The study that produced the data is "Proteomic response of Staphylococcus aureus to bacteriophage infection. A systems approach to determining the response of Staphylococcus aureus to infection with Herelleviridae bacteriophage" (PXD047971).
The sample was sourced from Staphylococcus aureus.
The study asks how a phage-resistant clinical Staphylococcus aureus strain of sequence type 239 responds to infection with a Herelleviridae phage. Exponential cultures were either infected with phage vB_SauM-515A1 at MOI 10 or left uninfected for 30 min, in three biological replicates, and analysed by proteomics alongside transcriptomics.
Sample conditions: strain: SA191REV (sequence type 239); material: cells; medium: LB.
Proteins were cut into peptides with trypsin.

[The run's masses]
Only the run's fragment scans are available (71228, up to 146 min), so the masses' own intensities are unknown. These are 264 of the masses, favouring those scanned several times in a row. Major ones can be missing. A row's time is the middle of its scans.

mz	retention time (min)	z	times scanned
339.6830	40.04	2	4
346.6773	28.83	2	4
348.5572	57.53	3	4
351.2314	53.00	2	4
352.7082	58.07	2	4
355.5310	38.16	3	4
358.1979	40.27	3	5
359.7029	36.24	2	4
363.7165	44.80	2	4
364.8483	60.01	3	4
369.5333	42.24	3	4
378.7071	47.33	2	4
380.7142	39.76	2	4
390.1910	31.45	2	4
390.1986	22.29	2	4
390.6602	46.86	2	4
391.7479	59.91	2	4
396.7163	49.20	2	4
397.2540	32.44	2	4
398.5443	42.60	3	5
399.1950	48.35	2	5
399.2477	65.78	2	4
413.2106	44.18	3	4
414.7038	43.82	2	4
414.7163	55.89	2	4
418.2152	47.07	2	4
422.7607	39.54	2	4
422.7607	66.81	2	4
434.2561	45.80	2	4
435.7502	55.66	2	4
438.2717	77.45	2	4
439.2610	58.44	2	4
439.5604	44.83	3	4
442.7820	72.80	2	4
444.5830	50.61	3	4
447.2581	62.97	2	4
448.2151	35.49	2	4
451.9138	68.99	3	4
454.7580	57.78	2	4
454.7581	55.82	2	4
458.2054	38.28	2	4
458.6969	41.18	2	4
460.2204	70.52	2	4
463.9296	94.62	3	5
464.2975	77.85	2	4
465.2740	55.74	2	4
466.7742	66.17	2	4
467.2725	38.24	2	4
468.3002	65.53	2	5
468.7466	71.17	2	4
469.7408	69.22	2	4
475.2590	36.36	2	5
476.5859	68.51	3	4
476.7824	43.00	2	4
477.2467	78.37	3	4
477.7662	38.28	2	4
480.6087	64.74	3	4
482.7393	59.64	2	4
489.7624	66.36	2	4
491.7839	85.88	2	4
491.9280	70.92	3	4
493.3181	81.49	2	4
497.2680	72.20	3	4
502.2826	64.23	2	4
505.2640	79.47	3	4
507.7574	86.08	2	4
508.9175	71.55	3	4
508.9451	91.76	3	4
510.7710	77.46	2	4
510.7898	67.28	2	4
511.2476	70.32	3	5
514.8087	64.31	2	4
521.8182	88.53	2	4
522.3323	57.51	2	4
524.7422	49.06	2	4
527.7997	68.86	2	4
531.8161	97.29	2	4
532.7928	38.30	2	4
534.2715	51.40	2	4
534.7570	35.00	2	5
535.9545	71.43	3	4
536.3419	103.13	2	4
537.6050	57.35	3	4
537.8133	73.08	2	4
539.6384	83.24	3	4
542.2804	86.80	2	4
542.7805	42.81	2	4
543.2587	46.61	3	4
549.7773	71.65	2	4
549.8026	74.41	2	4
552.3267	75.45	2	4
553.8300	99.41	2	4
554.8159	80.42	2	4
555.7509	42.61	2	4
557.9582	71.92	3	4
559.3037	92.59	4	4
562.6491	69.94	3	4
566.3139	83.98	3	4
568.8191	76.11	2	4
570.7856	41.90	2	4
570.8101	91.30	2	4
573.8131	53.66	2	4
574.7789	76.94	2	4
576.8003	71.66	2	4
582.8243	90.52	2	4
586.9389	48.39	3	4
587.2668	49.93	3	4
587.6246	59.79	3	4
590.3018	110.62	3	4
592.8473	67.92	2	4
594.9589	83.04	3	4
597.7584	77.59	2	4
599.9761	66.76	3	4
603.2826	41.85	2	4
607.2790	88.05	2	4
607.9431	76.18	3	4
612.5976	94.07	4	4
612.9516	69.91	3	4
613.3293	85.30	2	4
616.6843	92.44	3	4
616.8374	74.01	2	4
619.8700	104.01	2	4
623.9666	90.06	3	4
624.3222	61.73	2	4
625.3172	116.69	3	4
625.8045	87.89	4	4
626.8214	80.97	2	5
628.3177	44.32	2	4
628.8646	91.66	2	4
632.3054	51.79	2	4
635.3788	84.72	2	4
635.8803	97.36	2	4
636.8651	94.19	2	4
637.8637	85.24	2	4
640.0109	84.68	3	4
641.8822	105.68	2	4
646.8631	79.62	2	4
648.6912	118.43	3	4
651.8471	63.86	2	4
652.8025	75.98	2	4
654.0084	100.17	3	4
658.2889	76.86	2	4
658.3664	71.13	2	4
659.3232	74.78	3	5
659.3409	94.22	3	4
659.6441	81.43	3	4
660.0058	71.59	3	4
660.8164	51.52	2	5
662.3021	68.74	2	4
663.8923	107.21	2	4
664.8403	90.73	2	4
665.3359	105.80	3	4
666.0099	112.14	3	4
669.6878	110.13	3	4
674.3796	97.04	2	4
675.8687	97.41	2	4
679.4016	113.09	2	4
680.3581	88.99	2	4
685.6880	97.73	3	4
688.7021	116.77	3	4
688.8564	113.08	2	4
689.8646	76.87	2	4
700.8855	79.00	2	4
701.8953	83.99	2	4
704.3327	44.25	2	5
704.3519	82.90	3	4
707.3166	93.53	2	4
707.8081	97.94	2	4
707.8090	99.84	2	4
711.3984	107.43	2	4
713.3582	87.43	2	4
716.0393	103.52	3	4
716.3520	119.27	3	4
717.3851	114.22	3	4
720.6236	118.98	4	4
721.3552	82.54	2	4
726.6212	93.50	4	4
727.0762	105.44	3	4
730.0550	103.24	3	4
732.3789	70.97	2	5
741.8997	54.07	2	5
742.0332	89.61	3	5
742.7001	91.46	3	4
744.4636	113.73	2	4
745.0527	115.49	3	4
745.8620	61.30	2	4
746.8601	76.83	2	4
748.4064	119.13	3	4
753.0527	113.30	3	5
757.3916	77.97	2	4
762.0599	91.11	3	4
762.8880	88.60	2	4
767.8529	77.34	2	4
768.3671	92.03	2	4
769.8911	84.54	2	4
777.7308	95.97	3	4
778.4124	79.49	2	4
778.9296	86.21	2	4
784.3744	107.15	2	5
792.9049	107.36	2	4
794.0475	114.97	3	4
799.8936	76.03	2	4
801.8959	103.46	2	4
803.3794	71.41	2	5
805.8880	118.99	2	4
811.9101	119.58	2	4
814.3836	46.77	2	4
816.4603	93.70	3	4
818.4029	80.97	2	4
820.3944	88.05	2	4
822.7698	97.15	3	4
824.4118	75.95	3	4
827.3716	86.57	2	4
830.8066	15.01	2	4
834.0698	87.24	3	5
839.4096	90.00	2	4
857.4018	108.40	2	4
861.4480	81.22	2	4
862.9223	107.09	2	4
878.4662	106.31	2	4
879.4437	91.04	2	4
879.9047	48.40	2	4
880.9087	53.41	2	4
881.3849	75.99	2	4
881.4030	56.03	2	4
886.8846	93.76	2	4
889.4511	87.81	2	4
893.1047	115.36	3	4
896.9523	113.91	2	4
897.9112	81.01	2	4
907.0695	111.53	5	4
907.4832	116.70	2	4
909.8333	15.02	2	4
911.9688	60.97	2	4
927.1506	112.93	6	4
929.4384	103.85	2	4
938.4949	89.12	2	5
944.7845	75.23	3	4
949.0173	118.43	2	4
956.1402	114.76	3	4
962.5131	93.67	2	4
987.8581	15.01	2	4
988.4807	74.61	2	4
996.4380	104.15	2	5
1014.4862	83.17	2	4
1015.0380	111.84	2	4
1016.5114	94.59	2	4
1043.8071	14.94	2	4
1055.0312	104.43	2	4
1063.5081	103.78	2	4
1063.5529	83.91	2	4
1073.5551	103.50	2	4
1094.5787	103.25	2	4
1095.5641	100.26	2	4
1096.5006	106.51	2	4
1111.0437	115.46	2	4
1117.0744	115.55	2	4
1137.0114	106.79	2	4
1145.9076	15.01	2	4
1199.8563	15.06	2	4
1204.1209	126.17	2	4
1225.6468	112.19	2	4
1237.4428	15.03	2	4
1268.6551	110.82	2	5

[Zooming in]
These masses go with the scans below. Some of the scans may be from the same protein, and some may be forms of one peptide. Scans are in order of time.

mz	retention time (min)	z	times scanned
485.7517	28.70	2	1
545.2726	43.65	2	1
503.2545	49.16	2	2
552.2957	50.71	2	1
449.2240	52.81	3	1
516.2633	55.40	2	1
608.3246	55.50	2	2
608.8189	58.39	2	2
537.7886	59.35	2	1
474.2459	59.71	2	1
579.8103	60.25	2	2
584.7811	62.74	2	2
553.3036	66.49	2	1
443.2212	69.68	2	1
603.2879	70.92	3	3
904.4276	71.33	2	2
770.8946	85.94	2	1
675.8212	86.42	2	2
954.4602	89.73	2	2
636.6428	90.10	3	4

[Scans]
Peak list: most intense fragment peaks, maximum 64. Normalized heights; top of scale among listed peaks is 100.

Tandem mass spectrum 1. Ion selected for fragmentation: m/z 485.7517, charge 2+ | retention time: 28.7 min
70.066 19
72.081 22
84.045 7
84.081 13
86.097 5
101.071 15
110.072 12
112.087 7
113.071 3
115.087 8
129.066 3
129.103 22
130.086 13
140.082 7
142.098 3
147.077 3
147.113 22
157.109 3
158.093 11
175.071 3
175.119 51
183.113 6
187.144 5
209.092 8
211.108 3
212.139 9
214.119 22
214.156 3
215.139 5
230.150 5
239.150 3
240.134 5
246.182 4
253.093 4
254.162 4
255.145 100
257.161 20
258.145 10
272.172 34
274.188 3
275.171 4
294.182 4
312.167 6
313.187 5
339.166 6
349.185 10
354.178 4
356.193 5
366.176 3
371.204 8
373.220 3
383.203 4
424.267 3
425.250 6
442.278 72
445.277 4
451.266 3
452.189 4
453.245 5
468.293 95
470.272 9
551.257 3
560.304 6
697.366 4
ID: SSVHDAQVK
Certainty: 0.85
Source protein: DUF1413 domain-containing protein (iraB, Q7DI47)
Marked peaks: 147.113 -> y1, 246.182 -> y2, 445.277 -> y4, 560.304 -> y5, 697.366 -> y6, 349.185 -> y6++, 175.071 -> b2, 129.103 -> y1-H2O, 130.086 -> y1-NH3, 147.077 -> a2, 72.081 -> immonium V, 84.045 -> immonium Q-NH3, 84.081 -> immonium K-NH3, 101.071 -> immonium Q, 110.072 -> immonium H

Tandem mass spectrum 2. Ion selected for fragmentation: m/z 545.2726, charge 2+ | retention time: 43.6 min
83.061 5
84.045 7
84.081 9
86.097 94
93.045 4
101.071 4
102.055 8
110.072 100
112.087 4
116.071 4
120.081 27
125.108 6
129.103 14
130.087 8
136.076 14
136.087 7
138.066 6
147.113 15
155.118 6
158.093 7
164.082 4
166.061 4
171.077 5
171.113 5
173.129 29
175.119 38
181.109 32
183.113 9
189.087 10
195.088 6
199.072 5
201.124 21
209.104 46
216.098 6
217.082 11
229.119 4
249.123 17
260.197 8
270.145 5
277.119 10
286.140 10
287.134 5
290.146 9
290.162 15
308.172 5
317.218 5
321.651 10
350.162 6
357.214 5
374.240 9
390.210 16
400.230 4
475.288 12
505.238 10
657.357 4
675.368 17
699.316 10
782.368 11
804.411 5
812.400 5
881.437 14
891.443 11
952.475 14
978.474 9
ID: HAVSYLEDR
Certainty: 0.98
Source protein: Type II NADH:quinone oxidoreductase (SAV0941, Q99VE0)
Marked peaks: 175.119 -> y1, 290.146 -> y2, 782.368 -> y6, 881.437 -> y7, 952.475 -> y8, 209.104 -> b2, 308.172 -> b3, 158.093 -> y1-NH3, 290.162 -> b3-H2O, 181.109 -> a2, 171.113 -> AV internal, 84.045 -> immonium E-H2O, 86.097 -> immonium L/I, 102.055 -> immonium E, 110.072 -> immonium H, 112.087 -> immonium R-NH3, 136.076 -> immonium Y

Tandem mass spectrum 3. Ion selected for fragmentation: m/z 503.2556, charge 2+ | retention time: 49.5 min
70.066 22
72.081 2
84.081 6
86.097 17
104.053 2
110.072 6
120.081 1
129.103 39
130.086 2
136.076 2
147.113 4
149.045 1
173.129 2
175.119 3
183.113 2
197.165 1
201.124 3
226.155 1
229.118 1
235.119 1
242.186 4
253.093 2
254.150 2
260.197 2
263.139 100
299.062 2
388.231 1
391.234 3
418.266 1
ID: LDNNMSALK
Certainty: 0.90
Source protein: GNAT family N-acetyltransferase (HH313_002662, A0ABD7A3W1)
Marked peaks: 147.113 -> y1, 260.197 -> y2, 418.266 -> y4, 229.118 -> b2, 129.103 -> y1-H2O, 130.086 -> y1-NH3, 242.186 -> y2-H2O, 201.124 -> a2, 84.081 -> immonium K-NH3, 86.097 -> immonium L/I, 104.053 -> immonium M

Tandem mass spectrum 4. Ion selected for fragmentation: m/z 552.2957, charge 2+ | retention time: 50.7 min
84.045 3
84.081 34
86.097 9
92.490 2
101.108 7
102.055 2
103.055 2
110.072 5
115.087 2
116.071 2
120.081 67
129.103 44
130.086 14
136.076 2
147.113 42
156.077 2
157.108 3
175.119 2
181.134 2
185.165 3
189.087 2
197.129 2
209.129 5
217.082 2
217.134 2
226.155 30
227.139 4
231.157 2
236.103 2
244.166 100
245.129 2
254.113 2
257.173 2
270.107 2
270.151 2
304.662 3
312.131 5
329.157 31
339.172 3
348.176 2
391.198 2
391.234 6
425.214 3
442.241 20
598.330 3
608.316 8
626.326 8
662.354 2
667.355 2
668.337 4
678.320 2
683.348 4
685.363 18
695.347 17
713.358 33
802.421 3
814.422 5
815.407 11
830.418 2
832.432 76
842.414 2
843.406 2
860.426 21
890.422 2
ID: RGDLPSSFPK
Certainty: 0.99
Source protein: GNAT family N-acetyltransferase (HH313_002662, A0ABD7A3W1)
Marked peaks: 147.113 -> y1, 244.166 -> y2, 391.234 -> y3, 662.354 -> y6, 329.157 -> b3, 442.241 -> b4, 270.151 -> b5++, 626.326 -> b6, 713.358 -> b7, 860.426 -> b8, 129.103 -> y1-H2O, 130.086 -> y1-NH3, 226.155 -> y2-H2O, 227.139 -> y2-NH3, 312.131 -> b3-NH3, 425.214 -> b4-NH3, 608.316 -> b6-H2O, 304.662 -> b6-H2O++, 695.347 -> b7-H2O, 348.176 -> b7-H2O++, 842.414 -> b8-H2O, 843.406 -> b8-NH3, 598.330 -> a6, 685.363 -> a7, 832.432 -> a8, 217.134 -> FP-CO internal, 245.129 -> FP internal, 84.081 -> immonium K-NH3, 86.097 -> immonium L/I, 101.108 -> immonium K, 120.081 -> immonium F

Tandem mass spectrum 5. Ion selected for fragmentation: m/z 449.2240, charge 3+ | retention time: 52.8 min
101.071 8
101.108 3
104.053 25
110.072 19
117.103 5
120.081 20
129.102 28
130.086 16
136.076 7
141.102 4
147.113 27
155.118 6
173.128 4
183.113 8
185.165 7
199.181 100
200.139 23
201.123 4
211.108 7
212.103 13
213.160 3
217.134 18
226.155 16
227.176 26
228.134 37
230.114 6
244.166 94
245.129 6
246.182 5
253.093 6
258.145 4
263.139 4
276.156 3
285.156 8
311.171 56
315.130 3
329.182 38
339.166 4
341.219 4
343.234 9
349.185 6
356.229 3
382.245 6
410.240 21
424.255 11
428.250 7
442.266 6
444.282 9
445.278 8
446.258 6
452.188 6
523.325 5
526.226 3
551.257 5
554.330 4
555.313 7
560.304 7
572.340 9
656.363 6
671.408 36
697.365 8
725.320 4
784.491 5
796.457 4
Compared with scan 1, this peptide measures about 375.16 Da heavier. The peaks in common include that scan's y1, y2, y4, y5, y6 and y6++.
ID: MPFSSVHDAQVK
Certainty: 0.90
Source protein: DUF1413 domain-containing protein (iraB, Q7DI47)
Marked peaks: 147.113 -> y1, 246.182 -> y2, 445.278 -> y4, 560.304 -> y5, 697.365 -> y6, 349.185 -> y6++, 129.102 -> y1-H2O, 130.086 -> y1-NH3, 356.229 -> y3-H2O, 428.250 -> y4-NH3, 101.071 -> immonium Q, 101.108 -> immonium K, 104.053 -> immonium M, 110.072 -> immonium H, 120.081 -> immonium F

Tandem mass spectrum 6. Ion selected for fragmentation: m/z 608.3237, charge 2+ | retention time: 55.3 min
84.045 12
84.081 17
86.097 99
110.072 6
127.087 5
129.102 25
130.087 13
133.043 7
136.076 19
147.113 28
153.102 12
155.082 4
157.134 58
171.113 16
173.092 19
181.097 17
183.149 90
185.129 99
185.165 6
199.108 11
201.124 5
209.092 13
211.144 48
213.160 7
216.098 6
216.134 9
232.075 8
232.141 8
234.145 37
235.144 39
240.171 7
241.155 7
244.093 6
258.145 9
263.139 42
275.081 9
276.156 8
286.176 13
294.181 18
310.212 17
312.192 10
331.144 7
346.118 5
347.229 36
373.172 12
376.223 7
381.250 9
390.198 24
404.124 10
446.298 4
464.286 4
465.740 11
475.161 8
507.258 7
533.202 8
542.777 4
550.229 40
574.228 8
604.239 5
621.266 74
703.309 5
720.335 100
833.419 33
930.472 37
ID: IATPIVAC[Carbamidomethyl]NEK
Certainty: 0.99
Source protein: Type II NADH:quinone oxidoreductase (SAV0941, Q99VE0)
Marked peaks: 147.113 -> y1, 276.156 -> y2, 390.198 -> y3, 550.229 -> y4, 621.266 -> y5, 720.335 -> y6, 833.419 -> y7, 930.472 -> y8, 465.740 -> y8++, 185.129 -> b2, 286.176 -> b3, 129.102 -> y1-H2O, 130.087 -> y1-NH3, 258.145 -> y2-H2O, 373.172 -> y3-NH3, 533.202 -> y4-NH3, 604.239 -> y5-NH3, 703.309 -> y6-NH3, 507.258 -> y9-H2O++, 542.777 -> y10-H2O++, 157.134 -> a2, 155.082 -> AT-H2O internal, 171.113 -> VA internal, 173.092 -> AT internal, 181.097 -> TP-H2O internal, 183.149 -> PI-CO internal, 185.165 -> IV-CO internal, 199.108 -> TP internal, 211.144 -> PI internal, 213.160 -> IV internal, 216.098 -> NE-CO internal, 232.075 -> AC[Carbamidomethyl] internal, 244.093 -> NE internal, 275.081 -> C[Carbamidomethyl]N internal, 294.181 -> TPI-H2O internal, 310.212 -> PIV internal, 312.192 -> TPI internal, 331.144 -> VAC[Carbamidomethyl] internal, 346.118 -> AC[Carbamidomethyl]N internal, 381.250 -> PIVA internal, 404.124 -> C[Carbamidomethyl]NE internal, 475.161 -> AC[Carbamidomethyl]NE internal, 84.045 -> immonium E-H2O, 84.081 -> immonium K-NH3, 86.097 -> immonium L/I, 133.043 -> immonium C(cam)

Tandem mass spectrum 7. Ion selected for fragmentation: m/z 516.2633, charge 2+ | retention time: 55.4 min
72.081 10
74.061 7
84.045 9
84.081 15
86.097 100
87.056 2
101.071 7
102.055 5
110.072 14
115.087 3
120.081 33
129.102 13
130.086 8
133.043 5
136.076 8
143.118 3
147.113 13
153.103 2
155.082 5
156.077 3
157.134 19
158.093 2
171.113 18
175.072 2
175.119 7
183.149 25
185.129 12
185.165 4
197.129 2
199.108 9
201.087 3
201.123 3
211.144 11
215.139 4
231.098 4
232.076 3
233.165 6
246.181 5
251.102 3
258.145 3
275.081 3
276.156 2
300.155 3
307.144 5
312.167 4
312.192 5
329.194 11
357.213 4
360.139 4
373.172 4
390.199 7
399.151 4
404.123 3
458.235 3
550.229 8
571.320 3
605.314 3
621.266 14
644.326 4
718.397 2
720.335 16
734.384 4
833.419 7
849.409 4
Compared with scan 6, this peptide measures about 184.12 Da lighter. Shared peaks include that scan's y1, y2, y3, y4, y5, y6 and y7.
ID: TPIVAC[Carbamidomethyl]NEK
Certainty: 0.99
Source protein: Type II NADH:quinone oxidoreductase (SAV0941, Q99VE0)
Marked peaks: 147.113 -> y1, 276.156 -> y2, 390.199 -> y3, 550.229 -> y4, 621.266 -> y5, 720.335 -> y6, 833.419 -> y7, 199.108 -> b2, 312.192 -> b3, 129.102 -> y1-H2O, 130.086 -> y1-NH3, 258.145 -> y2-H2O, 373.172 -> y3-NH3, 74.061 -> a1, 171.113 -> a2, 183.149 -> PI-CO internal, 211.144 -> PI internal, 232.076 -> AC[Carbamidomethyl] internal, 275.081 -> C[Carbamidomethyl]N internal, 404.123 -> C[Carbamidomethyl]NE internal, 72.081 -> immonium V, 84.045 -> immonium E-H2O, 84.081 -> immonium K-NH3, 86.097 -> immonium L/I, 87.056 -> immonium N, 102.055 -> immonium E, 133.043 -> immonium C(cam)

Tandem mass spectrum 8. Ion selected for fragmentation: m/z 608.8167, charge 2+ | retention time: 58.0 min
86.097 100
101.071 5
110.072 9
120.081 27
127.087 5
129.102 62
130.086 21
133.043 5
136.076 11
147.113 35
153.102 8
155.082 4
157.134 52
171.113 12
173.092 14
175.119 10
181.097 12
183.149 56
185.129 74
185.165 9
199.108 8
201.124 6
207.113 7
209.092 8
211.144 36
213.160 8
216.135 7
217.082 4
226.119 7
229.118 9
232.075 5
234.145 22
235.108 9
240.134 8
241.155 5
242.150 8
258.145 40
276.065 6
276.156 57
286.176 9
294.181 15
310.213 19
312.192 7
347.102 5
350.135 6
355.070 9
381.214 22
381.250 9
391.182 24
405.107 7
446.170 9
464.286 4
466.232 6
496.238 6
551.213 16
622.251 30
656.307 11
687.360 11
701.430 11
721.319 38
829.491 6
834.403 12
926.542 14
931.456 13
Compared with scan 6, the neutral mass is about 0.99 Da heavier. Recurring here: that scan's b2, b3, y1 and y2. Shifted by that mass: that scan's y3 to 391.182, y4 to 551.213, y5 to 622.251, y6 to 721.319, y7 to 834.403.
ID: IATPIVAC[Carbamidomethyl]N[Deamidated]EK
Certainty: 0.99
Source protein: Type II NADH:quinone oxidoreductase (SAV0941, Q99VE0)
Marked peaks: 147.113 -> y1, 276.156 -> y2, 391.182 -> y3, 551.213 -> y4, 622.251 -> y5, 721.319 -> y6, 834.403 -> y7, 931.456 -> y8, 466.232 -> y8++, 185.129 -> b2, 286.176 -> b3, 129.102 -> y1-H2O, 130.086 -> y1-NH3, 258.145 -> y2-H2O, 157.134 -> a2, 155.082 -> AT-H2O internal, 171.113 -> VA internal, 173.092 -> AT internal, 181.097 -> TP-H2O internal, 183.149 -> PI-CO internal, 185.165 -> IV-CO internal, 199.108 -> TP internal, 211.144 -> PI internal, 213.160 -> IV internal, 232.075 -> AC[Carbamidomethyl] internal, 276.065 -> C[Carbamidomethyl]N[Deamidated] internal, 294.181 -> TPI-H2O internal, 310.213 -> PIV internal, 312.192 -> TPI internal, 347.102 -> AC[Carbamidomethyl]N[Deamidated] internal, 381.250 -> PIVA internal, 405.107 -> C[Carbamidomethyl]N[Deamidated]E internal, 446.170 -> VAC[Carbamidomethyl]N[Deamidated] internal, 656.307 -> PIVAC[Carbamidomethyl]N[Deamidated] internal, 86.097 -> immonium L/I, 133.043 -> immonium C(cam)

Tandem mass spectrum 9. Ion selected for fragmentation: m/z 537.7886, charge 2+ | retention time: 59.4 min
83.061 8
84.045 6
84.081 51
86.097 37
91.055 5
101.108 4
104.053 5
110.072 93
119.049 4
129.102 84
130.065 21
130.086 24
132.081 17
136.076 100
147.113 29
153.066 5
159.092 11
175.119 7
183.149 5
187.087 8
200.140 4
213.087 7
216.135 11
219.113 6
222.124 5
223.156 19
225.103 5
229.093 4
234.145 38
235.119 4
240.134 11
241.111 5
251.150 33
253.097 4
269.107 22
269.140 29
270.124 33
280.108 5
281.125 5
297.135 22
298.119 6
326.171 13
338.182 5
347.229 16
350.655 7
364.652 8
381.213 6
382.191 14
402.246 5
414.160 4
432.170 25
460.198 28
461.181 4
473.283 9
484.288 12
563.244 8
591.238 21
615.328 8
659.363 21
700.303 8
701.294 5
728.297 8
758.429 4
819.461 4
ID: AGTSVWAAGVR
Certainty: 0.85
Source protein: Type II NADH:quinone oxidoreductase (SAV0941, Q99VE0)
Marked peaks: 175.119 -> y1, 402.246 -> y4, 473.283 -> y5, 659.363 -> y6, 758.429 -> y7, 159.092 -> immonium W

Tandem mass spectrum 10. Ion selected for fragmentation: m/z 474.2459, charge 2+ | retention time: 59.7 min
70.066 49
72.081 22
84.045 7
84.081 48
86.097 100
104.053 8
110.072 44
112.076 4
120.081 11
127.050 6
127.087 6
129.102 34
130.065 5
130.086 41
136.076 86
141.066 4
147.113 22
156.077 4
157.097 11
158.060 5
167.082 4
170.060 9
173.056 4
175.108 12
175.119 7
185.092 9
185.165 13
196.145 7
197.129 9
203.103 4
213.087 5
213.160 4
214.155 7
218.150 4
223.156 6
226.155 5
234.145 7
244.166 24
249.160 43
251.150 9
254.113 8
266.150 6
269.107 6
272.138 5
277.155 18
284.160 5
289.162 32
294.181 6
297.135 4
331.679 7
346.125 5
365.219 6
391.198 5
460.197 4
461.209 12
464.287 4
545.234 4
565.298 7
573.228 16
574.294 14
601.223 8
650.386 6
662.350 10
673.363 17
Compared with scan 4, the neutral mass is about 156.10 Da lighter. Shared peaks include scan 4's y1, y2 and y6. Moved by the same mass: scan 4's b3 to 173.056 (b2 here).
ID: GDLPSSFPK
Certainty: 0.99
Source protein: GNAT family N-acetyltransferase (HH313_002662, A0ABD7A3W1)
Marked peaks: 147.113 -> y1, 244.166 -> y2, 565.298 -> y5, 662.350 -> y6, 331.679 -> y6++, 173.056 -> b2, 129.102 -> y1-H2O, 130.086 -> y1-NH3, 226.155 -> y2-H2O, 70.066 -> immonium P, 84.081 -> immonium K-NH3, 86.097 -> immonium L/I, 120.081 -> immonium F

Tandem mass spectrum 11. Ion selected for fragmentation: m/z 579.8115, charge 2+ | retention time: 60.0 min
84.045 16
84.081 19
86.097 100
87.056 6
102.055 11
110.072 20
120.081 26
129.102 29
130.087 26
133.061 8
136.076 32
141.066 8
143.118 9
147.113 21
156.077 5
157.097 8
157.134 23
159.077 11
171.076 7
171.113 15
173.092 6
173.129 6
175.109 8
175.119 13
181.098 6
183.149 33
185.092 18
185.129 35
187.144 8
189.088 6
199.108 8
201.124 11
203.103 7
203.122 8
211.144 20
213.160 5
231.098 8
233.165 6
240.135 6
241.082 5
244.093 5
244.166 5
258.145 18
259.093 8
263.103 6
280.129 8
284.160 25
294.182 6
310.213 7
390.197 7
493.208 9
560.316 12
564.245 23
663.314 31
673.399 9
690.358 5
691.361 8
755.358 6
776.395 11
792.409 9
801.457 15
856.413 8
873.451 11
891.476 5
Relative to scan 6, the neutral mass is about 57.02 Da lighter. The peaks in common include that scan's b2, y1 and y3. Moved by the same mass: scan 6's y4 to 493.208, y5 to 564.245, y6 to 663.314, y7 to 776.395, y8 to 873.451.
ID: IATPIVACNEK
Certainty: 0.99
Source protein: Type II NADH:quinone oxidoreductase (SAV0941, Q99VE0)
Marked peaks: 147.113 -> y1, 390.197 -> y3, 493.208 -> y4, 564.245 -> y5, 663.314 -> y6, 776.395 -> y7, 873.451 -> y8, 185.129 -> b2, 129.102 -> y1-H2O, 130.087 -> y1-NH3, 258.145 -> y2-H2O, 157.134 -> a2, 310.213 -> PIV internal, 84.045 -> immonium E-H2O, 84.081 -> immonium K-NH3, 86.097 -> immonium L/I, 87.056 -> immonium N, 102.055 -> immonium E

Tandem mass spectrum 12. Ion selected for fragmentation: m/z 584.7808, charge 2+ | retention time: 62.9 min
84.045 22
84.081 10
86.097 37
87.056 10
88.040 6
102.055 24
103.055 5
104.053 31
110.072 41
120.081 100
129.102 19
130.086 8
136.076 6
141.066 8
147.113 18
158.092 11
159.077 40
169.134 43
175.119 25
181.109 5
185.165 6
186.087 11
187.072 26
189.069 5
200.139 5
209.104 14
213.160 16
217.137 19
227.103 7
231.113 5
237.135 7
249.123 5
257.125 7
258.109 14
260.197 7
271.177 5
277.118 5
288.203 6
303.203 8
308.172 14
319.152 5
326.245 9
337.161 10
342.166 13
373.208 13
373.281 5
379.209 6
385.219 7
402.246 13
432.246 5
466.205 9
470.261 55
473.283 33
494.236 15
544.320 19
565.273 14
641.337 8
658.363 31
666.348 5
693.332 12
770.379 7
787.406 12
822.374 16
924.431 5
ID: LMEESFEGVK
Certainty: 0.99
Source protein: Type II NADH:quinone oxidoreductase (SAV0941, Q99VE0)
Marked peaks: 147.113 -> y1, 303.203 -> y3, 432.246 -> y4, 666.348 -> y6, 924.431 -> y8, 129.102 -> y1-H2O, 130.086 -> y1-NH3, 217.137 -> a2, 84.045 -> immonium E-H2O, 84.081 -> immonium K-NH3, 86.097 -> immonium L/I, 102.055 -> immonium E, 104.053 -> immonium M, 120.081 -> immonium F

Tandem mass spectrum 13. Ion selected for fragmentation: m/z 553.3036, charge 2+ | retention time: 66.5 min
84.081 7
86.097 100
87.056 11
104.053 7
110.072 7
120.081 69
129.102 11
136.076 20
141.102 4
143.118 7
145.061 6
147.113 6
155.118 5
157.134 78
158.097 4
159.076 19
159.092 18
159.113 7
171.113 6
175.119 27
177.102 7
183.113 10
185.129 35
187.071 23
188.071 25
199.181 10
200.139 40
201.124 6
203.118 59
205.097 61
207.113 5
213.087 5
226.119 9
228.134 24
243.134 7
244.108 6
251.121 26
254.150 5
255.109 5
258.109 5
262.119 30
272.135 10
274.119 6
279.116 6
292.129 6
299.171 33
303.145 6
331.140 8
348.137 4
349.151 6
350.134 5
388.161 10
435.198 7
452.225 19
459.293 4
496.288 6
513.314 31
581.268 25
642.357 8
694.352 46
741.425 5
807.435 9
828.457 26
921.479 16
ID: AINIIEYNR
Certainty: 0.99
Source protein: GNAT family N-acetyltransferase (HH313_002662, A0ABD7A3W1)
Marked peaks: 175.119 -> y1, 452.225 -> y3, 581.268 -> y4, 694.352 -> y5, 807.435 -> y6, 921.479 -> y7, 185.129 -> b2, 299.171 -> b3, 272.135 -> y2-NH3, 435.198 -> y3-NH3, 157.134 -> a2, 86.097 -> immonium L/I, 87.056 -> immonium N, 136.076 -> immonium Y

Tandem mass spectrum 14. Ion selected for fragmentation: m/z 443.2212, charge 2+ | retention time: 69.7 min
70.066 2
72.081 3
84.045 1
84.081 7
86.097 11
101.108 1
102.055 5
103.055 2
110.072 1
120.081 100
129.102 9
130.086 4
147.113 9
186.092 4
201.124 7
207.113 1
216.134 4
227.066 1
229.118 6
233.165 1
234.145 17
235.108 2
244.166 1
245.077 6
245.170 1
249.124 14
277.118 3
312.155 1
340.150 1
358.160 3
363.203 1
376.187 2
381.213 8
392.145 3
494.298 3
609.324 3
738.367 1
ID: FEDLFSK
Certainty: 0.99
Source protein: DUF1413 domain-containing protein (iraB, Q7DI47)
Marked peaks: 147.113 -> y1, 234.145 -> y2, 381.213 -> y3, 494.298 -> y4, 609.324 -> y5, 738.367 -> y6, 277.118 -> b2, 392.145 -> b3, 129.102 -> y1-H2O, 130.086 -> y1-NH3, 216.134 -> y2-H2O, 363.203 -> y3-H2O, 249.124 -> a2, 201.124 -> DL-CO internal, 207.113 -> FS-CO internal, 227.066 -> ED-H2O internal, 229.118 -> DL internal, 235.108 -> FS internal, 245.077 -> ED internal, 340.150 -> EDL-H2O internal, 358.160 -> EDL internal, 376.187 -> DLF internal, 84.045 -> immonium E-H2O, 84.081 -> immonium K-NH3, 86.097 -> immonium L/I, 101.108 -> immonium K, 102.055 -> immonium E, 120.081 -> immonium F

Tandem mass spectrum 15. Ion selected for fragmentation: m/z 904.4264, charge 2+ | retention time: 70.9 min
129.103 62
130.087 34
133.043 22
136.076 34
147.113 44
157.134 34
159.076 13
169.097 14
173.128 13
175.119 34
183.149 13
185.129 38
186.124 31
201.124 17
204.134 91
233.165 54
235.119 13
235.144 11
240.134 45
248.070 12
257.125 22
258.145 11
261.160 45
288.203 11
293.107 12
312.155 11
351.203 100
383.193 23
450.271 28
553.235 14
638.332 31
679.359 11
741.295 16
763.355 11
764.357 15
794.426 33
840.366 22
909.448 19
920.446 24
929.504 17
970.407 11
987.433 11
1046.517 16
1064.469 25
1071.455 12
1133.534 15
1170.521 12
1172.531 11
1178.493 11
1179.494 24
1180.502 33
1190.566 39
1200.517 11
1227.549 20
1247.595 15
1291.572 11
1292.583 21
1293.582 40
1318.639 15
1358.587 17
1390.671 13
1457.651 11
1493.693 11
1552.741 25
ID: GTVC[Carbamidomethyl]SLGSHDGVGMVFGK
Certainty: 0.99
Source protein: Type II NADH:quinone oxidoreductase (SAV0941, Q99VE0)
Marked peaks: 147.113 -> y1, 204.134 -> y2, 351.203 -> y3, 450.271 -> y4, 638.332 -> y6, 794.426 -> y8, 909.448 -> y9, 1046.517 -> y10, 1133.534 -> y11, 1190.566 -> y12, 1390.671 -> y14, 159.076 -> b2, 258.145 -> b3, 1071.455 -> b11, 1170.521 -> b12, 1227.549 -> b13, 1358.587 -> b14, 1457.651 -> b15, 129.103 -> y1-H2O, 130.087 -> y1-NH3, 186.124 -> y2-H2O, 240.134 -> b3-H2O, 173.128 -> TV-CO internal, 201.124 -> TV internal, 248.070 -> C[Carbamidomethyl]S internal, 133.043 -> immonium C(cam)

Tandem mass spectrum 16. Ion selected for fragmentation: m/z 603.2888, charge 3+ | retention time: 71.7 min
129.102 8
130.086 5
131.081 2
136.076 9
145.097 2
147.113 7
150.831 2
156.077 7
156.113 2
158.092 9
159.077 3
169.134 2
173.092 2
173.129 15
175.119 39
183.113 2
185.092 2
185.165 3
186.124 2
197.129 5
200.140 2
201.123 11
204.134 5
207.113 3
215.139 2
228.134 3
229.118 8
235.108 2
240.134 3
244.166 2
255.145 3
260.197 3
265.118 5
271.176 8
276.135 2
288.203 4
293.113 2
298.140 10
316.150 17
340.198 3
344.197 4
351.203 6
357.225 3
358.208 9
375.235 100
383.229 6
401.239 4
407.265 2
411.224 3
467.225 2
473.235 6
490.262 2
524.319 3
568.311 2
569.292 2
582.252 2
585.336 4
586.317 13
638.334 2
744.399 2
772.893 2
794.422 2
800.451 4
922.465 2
Same neutral mass as scan 15, in a different charge state. Shared peaks include that scan's b2, y1, y2, y3, y6 and y8.
ID: GTVC[Carbamidomethyl]SLGSHDGVGMVFGK
Certainty: 0.90
Source protein: Type II NADH:quinone oxidoreductase (SAV0941, Q99VE0)
Marked peaks: 147.113 -> y1, 204.134 -> y2, 351.203 -> y3, 638.334 -> y6, 794.422 -> y8, 159.077 -> b2, 129.102 -> y1-H2O, 130.086 -> y1-NH3, 186.124 -> y2-H2O, 240.134 -> b3-H2O, 131.081 -> a2

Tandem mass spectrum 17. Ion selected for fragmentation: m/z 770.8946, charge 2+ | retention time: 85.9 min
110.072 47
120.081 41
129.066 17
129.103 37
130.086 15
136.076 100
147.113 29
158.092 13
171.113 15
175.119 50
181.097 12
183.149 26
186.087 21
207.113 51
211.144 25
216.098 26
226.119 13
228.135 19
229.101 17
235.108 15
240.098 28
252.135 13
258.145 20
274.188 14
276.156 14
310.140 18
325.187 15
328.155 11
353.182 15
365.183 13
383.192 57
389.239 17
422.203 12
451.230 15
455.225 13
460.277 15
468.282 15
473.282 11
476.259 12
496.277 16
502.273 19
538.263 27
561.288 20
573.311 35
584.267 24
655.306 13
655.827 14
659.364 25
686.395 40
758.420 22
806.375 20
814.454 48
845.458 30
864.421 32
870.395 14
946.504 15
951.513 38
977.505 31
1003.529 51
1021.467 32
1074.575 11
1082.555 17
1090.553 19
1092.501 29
Compared with scan 9, the neutral mass is about 466.21 Da heavier. The peaks in common include that scan's y1, y5, y6 and y7.
ID: [Gln->pyro-Glu]-QQLNAGTSVWAAGVR
Certainty: 0.99
Source protein: Type II NADH:quinone oxidoreductase (SAV0941, Q99VE0)
Marked peaks: 175.119 -> y1, 274.188 -> y2, 473.282 -> y5, 659.364 -> y6, 758.420 -> y7, 845.458 -> y8, 946.504 -> y9, 1003.529 -> y10, 502.273 -> y10++, 1074.575 -> y11, 240.098 -> b2, 353.182 -> b3, 538.263 -> b5, 158.092 -> y1-NH3, 864.421 -> b9-H2O, 325.187 -> a3, 228.135 -> AGV internal

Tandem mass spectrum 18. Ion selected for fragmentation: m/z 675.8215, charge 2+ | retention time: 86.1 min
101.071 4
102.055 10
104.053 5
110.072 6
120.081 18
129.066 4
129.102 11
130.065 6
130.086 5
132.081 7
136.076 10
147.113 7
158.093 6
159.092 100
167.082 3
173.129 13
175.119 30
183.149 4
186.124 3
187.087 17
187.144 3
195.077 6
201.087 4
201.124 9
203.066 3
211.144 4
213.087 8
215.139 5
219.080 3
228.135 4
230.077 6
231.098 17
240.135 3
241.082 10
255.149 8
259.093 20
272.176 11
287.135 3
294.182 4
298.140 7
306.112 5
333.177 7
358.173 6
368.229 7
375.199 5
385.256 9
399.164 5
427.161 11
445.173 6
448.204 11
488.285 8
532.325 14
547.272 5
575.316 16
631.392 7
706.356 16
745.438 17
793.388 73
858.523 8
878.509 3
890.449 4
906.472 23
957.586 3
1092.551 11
ID: EEWLSMSLAER
Certainty: 0.99
Source protein: DUF1413 domain-containing protein (iraB, Q7DI47)
Marked peaks: 175.119 -> y1, 375.199 -> y3, 488.285 -> y4, 575.316 -> y5, 706.356 -> y6, 793.388 -> y7, 906.472 -> y8, 1092.551 -> y9, 259.093 -> b2, 445.173 -> b3, 158.093 -> y1-NH3, 287.135 -> y2-NH3, 358.173 -> y3-NH3, 241.082 -> b2-H2O, 427.161 -> b3-H2O, 102.055 -> a1, 231.098 -> a2, 173.129 -> LS-CO internal, 201.087 -> AE internal, 201.124 -> LS internal, 219.080 -> SM internal, 306.112 -> SMS internal, 104.053 -> immonium M, 159.092 -> immonium W

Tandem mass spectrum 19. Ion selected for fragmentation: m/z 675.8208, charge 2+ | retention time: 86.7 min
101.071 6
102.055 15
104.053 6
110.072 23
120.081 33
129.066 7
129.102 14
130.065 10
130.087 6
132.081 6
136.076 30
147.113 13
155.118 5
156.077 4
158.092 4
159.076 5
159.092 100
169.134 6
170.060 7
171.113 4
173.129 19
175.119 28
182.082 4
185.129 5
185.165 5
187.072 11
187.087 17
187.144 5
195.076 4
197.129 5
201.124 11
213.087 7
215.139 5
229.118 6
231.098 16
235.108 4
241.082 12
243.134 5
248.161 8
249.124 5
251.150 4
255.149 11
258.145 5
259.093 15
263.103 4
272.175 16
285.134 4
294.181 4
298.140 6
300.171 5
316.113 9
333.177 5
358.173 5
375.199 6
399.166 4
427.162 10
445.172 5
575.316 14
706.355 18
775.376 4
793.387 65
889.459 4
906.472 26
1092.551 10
Same precursor as scan 18. The peaks in common include scan 18's b3, y1, y3, y5, y6, y7, y8 and y9.
ID: EEWLSMSLAER
Certainty: 0.99
Source protein: DUF1413 domain-containing protein (iraB, Q7DI47)
Marked peaks: 175.119 -> y1, 375.199 -> y3, 575.316 -> y5, 706.355 -> y6, 793.387 -> y7, 906.472 -> y8, 1092.551 -> y9, 259.093 -> b2, 445.172 -> b3, 158.092 -> y1-NH3, 358.173 -> y3-NH3, 775.376 -> y7-H2O, 241.082 -> b2-H2O, 427.162 -> b3-H2O, 102.055 -> a1, 231.098 -> a2, 173.129 -> LS-CO internal, 185.129 -> LA internal, 201.124 -> LS internal, 272.175 -> WL-CO internal, 300.171 -> WL internal, 104.053 -> immonium M, 159.092 -> immonium W

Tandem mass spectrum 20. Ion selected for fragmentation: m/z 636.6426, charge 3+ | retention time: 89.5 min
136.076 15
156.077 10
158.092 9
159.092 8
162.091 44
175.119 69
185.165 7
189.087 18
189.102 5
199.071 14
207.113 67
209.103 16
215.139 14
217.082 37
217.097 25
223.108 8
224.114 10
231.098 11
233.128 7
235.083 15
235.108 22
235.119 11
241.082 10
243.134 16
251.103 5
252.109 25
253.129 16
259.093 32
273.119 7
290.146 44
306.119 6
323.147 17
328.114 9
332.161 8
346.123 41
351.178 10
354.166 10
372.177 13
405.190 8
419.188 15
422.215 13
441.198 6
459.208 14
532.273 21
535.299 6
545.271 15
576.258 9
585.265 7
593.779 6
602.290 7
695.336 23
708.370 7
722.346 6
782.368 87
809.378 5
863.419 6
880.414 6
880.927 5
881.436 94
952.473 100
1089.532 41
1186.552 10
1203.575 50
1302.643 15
Relative to scan 2, this peptide measures about 818.38 Da heavier. Shared peaks include that scan's y1, y2, y6, y7 and y8.
ID: FSEELVNHAVSYLEDR
Certainty: 0.99
Source protein: Type II NADH:quinone oxidoreductase (SAV0941, Q99VE0)
Marked peaks: 175.119 -> y1, 290.146 -> y2, 419.188 -> y3, 532.273 -> y4, 695.336 -> y5, 782.368 -> y6, 881.436 -> y7, 952.473 -> y8, 1089.532 -> y9, 545.271 -> y9++, 1203.575 -> y10, 602.290 -> y10++, 1302.643 -> y11, 708.370 -> y12++, 880.927 -> y15++, 235.108 -> b2, 158.092 -> y1-NH3, 273.119 -> y2-NH3, 863.419 -> y7-H2O, 1186.552 -> y10-NH3, 593.779 -> y10-NH3++, 217.097 -> b2-H2O, 207.113 -> a2, 189.087 -> SE-CO internal, 199.071 -> SE-H2O internal, 209.103 -> HA internal, 215.139 -> EL-CO internal, 217.082 -> SE internal, 223.108 -> SY-CO internal, 224.114 -> NH-CO internal, 231.098 -> EE-CO internal, 241.082 -> EE-H2O internal, 243.134 -> EL internal, 251.103 -> SY internal, 252.109 -> NH internal, 259.093 -> EE internal, 323.147 -> NHA internal, 328.114 -> SEE-H2O internal, 346.123 -> SEE internal, 351.178 -> VNH internal, 354.166 -> EEL-H2O internal, 372.177 -> EEL internal, 422.215 -> VNHA internal, 459.208 -> SEEL internal, 136.076 -> immonium Y

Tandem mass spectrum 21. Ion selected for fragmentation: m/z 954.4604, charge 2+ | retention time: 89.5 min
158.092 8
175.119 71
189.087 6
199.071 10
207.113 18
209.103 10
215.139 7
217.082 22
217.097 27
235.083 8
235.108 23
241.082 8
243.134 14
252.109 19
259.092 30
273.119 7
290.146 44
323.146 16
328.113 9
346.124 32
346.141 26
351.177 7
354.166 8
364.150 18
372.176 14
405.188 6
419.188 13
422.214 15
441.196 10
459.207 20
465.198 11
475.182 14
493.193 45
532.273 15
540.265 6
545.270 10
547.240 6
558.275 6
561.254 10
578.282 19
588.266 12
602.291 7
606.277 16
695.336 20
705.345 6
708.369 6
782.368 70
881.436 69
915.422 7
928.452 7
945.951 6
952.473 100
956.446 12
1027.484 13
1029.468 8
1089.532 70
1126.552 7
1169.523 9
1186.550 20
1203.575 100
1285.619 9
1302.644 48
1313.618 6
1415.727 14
Same neutral mass as scan 20, at another charge and at about the same time. Shared peaks include that scan's y7, y8, y9, y9++, y10, y10++, y11 and y12++.
ID: FSEELVNHAVSYLEDR
Certainty: 0.99
Source protein: Type II NADH:quinone oxidoreductase (SAV0941, Q99VE0)
Marked peaks: 175.119 -> y1, 290.146 -> y2, 419.188 -> y3, 532.273 -> y4, 695.336 -> y5, 782.368 -> y6, 881.436 -> y7, 952.473 -> y8, 1089.532 -> y9, 545.270 -> y9++, 1203.575 -> y10, 602.291 -> y10++, 1302.644 -> y11, 1415.727 -> y12, 708.369 -> y12++, 235.108 -> b2, 364.150 -> b3, 493.193 -> b4, 606.277 -> b5, 705.345 -> b6, 956.446 -> b8, 1027.484 -> b9, 1126.552 -> b10, 158.092 -> y1-NH3, 273.119 -> y2-NH3, 1186.550 -> y10-NH3, 1285.619 -> y11-NH3, 217.097 -> b2-H2O, 346.141 -> b3-H2O, 475.182 -> b4-H2O, 588.266 -> b5-H2O, 207.113 -> a2, 465.198 -> a4, 578.282 -> a5, 928.452 -> a8, 945.951 -> precursor-NH3++, 189.087 -> SE-CO internal, 199.071 -> SE-H2O internal, 209.103 -> HA internal, 215.139 -> EL-CO internal, 217.082 -> SE internal, 241.082 -> EE-H2O internal, 243.134 -> EL internal, 252.109 -> NH internal, 259.092 -> EE internal, 323.146 -> NHA internal, 328.113 -> SEE-H2O internal, 346.124 -> SEE internal, 351.177 -> VNH internal, 354.166 -> EEL-H2O internal, 372.176 -> EEL internal, 422.214 -> VNHA internal, 459.207 -> SEEL internal

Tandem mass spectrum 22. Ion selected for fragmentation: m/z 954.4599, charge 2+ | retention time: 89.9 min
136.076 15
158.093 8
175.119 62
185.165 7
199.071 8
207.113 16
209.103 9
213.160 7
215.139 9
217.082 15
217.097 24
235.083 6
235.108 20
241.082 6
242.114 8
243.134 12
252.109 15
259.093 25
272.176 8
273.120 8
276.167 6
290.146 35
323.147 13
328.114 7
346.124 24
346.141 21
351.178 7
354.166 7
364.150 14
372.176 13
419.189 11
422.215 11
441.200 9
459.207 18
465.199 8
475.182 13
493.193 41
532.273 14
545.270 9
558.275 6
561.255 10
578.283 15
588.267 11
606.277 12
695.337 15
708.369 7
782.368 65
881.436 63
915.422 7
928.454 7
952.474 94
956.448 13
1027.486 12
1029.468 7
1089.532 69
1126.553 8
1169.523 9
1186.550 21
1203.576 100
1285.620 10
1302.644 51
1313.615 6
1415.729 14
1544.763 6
The same neutral mass as scan 20, at another charge and at about the same time. Shared peaks include that scan's y6, y7, y8, y9, y9++, y10, y11 and y12++.
ID: FSEELVNHAVSYLEDR
Certainty: 0.99
Source protein: Type II NADH:quinone oxidoreductase (SAV0941, Q99VE0)
Marked peaks: 175.119 -> y1, 290.146 -> y2, 419.189 -> y3, 532.273 -> y4, 695.337 -> y5, 782.368 -> y6, 881.436 -> y7, 952.474 -> y8, 1089.532 -> y9, 545.270 -> y9++, 1203.576 -> y10, 1302.644 -> y11, 1415.729 -> y12, 708.369 -> y12++, 1544.763 -> y13, 235.108 -> b2, 364.150 -> b3, 493.193 -> b4, 606.277 -> b5, 956.448 -> b8, 1027.486 -> b9, 1126.553 -> b10, 158.093 -> y1-NH3, 273.120 -> y2-NH3, 1186.550 -> y10-NH3, 1285.620 -> y11-NH3, 217.097 -> b2-H2O, 346.141 -> b3-H2O, 475.182 -> b4-H2O, 588.267 -> b5-H2O, 207.113 -> a2, 465.199 -> a4, 578.283 -> a5, 928.454 -> a8, 185.165 -> LV-CO internal, 199.071 -> SE-H2O internal, 209.103 -> HA internal, 213.160 -> LV internal, 215.139 -> EL-CO internal, 217.082 -> SE internal, 241.082 -> EE-H2O internal, 243.134 -> EL internal, 252.109 -> NH internal, 259.093 -> EE internal, 323.147 -> NHA internal, 328.114 -> SEE-H2O internal, 346.124 -> SEE internal, 351.178 -> VNH internal, 354.166 -> EEL-H2O internal, 372.176 -> EEL internal, 422.215 -> VNHA internal, 459.207 -> SEEL internal, 136.076 -> immonium Y

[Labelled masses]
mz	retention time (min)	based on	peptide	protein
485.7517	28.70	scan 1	SSVHDAQVK	iraB
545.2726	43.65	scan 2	HAVSYLEDR	SAV0941
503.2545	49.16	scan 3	LDNNMSALK	GNAT family N-acetyltransferase (A0ABD7A3W1)
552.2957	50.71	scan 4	RGDLPSSFPK	GNAT family N-acetyltransferase (A0ABD7A3W1)
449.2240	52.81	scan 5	MPFSSVHDAQVK	iraB
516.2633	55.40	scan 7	TPIVAC[Carbamidomethyl]NEK	SAV0941
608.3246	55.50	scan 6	IATPIVAC[Carbamidomethyl]NEK	SAV0941
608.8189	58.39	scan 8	IATPIVAC[Carbamidomethyl]N[Deamidated]EK	SAV0941
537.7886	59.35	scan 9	AGTSVWAAGVR	SAV0941
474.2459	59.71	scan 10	GDLPSSFPK	GNAT family N-acetyltransferase (A0ABD7A3W1)
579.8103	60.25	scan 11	IATPIVACNEK	SAV0941
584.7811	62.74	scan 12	LMEESFEGVK	SAV0941
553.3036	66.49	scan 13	AINIIEYNR	GNAT family N-acetyltransferase (A0ABD7A3W1)
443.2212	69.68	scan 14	FEDLFSK	iraB
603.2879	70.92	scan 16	GTVC[Carbamidomethyl]SLGSHDGVGMVFGK	SAV0941
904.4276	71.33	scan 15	GTVC[Carbamidomethyl]SLGSHDGVGMVFGK	SAV0941
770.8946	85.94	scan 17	[Gln->pyro-Glu]-QQLNAGTSVWAAGVR	SAV0941
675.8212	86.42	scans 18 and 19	EEWLSMSLAER	iraB
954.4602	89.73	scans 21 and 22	FSEELVNHAVSYLEDR	SAV0941
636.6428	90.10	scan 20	FSEELVNHAVSYLEDR	SAV0941

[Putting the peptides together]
- Scans 1, 5, 14, 18 and 19: 4 peptides of DUF1413 domain-containing protein (iraB, Q7DI47). These scans cover residues 23-40 and 59-70 of its 93 residues.
- Scans 2, 6, 7, 8, 9, 11, 12, 15, 16, 17, 20, 21 and 22: 8 peptides of Type II NADH:quinone oxidoreductase (SAV0941, Q99VE0). These scans cover residues 210-225, 231-241, 252-266, 270-279 and 351-368 of its 402 residues.
- Scans 3, 4, 10 and 13: 4 peptides of GNAT family N-acetyltransferase (HH313_002662, A0ABD7A3W1). These scans cover residues 2-10, 73-81 and 139-148 of its 162 residues.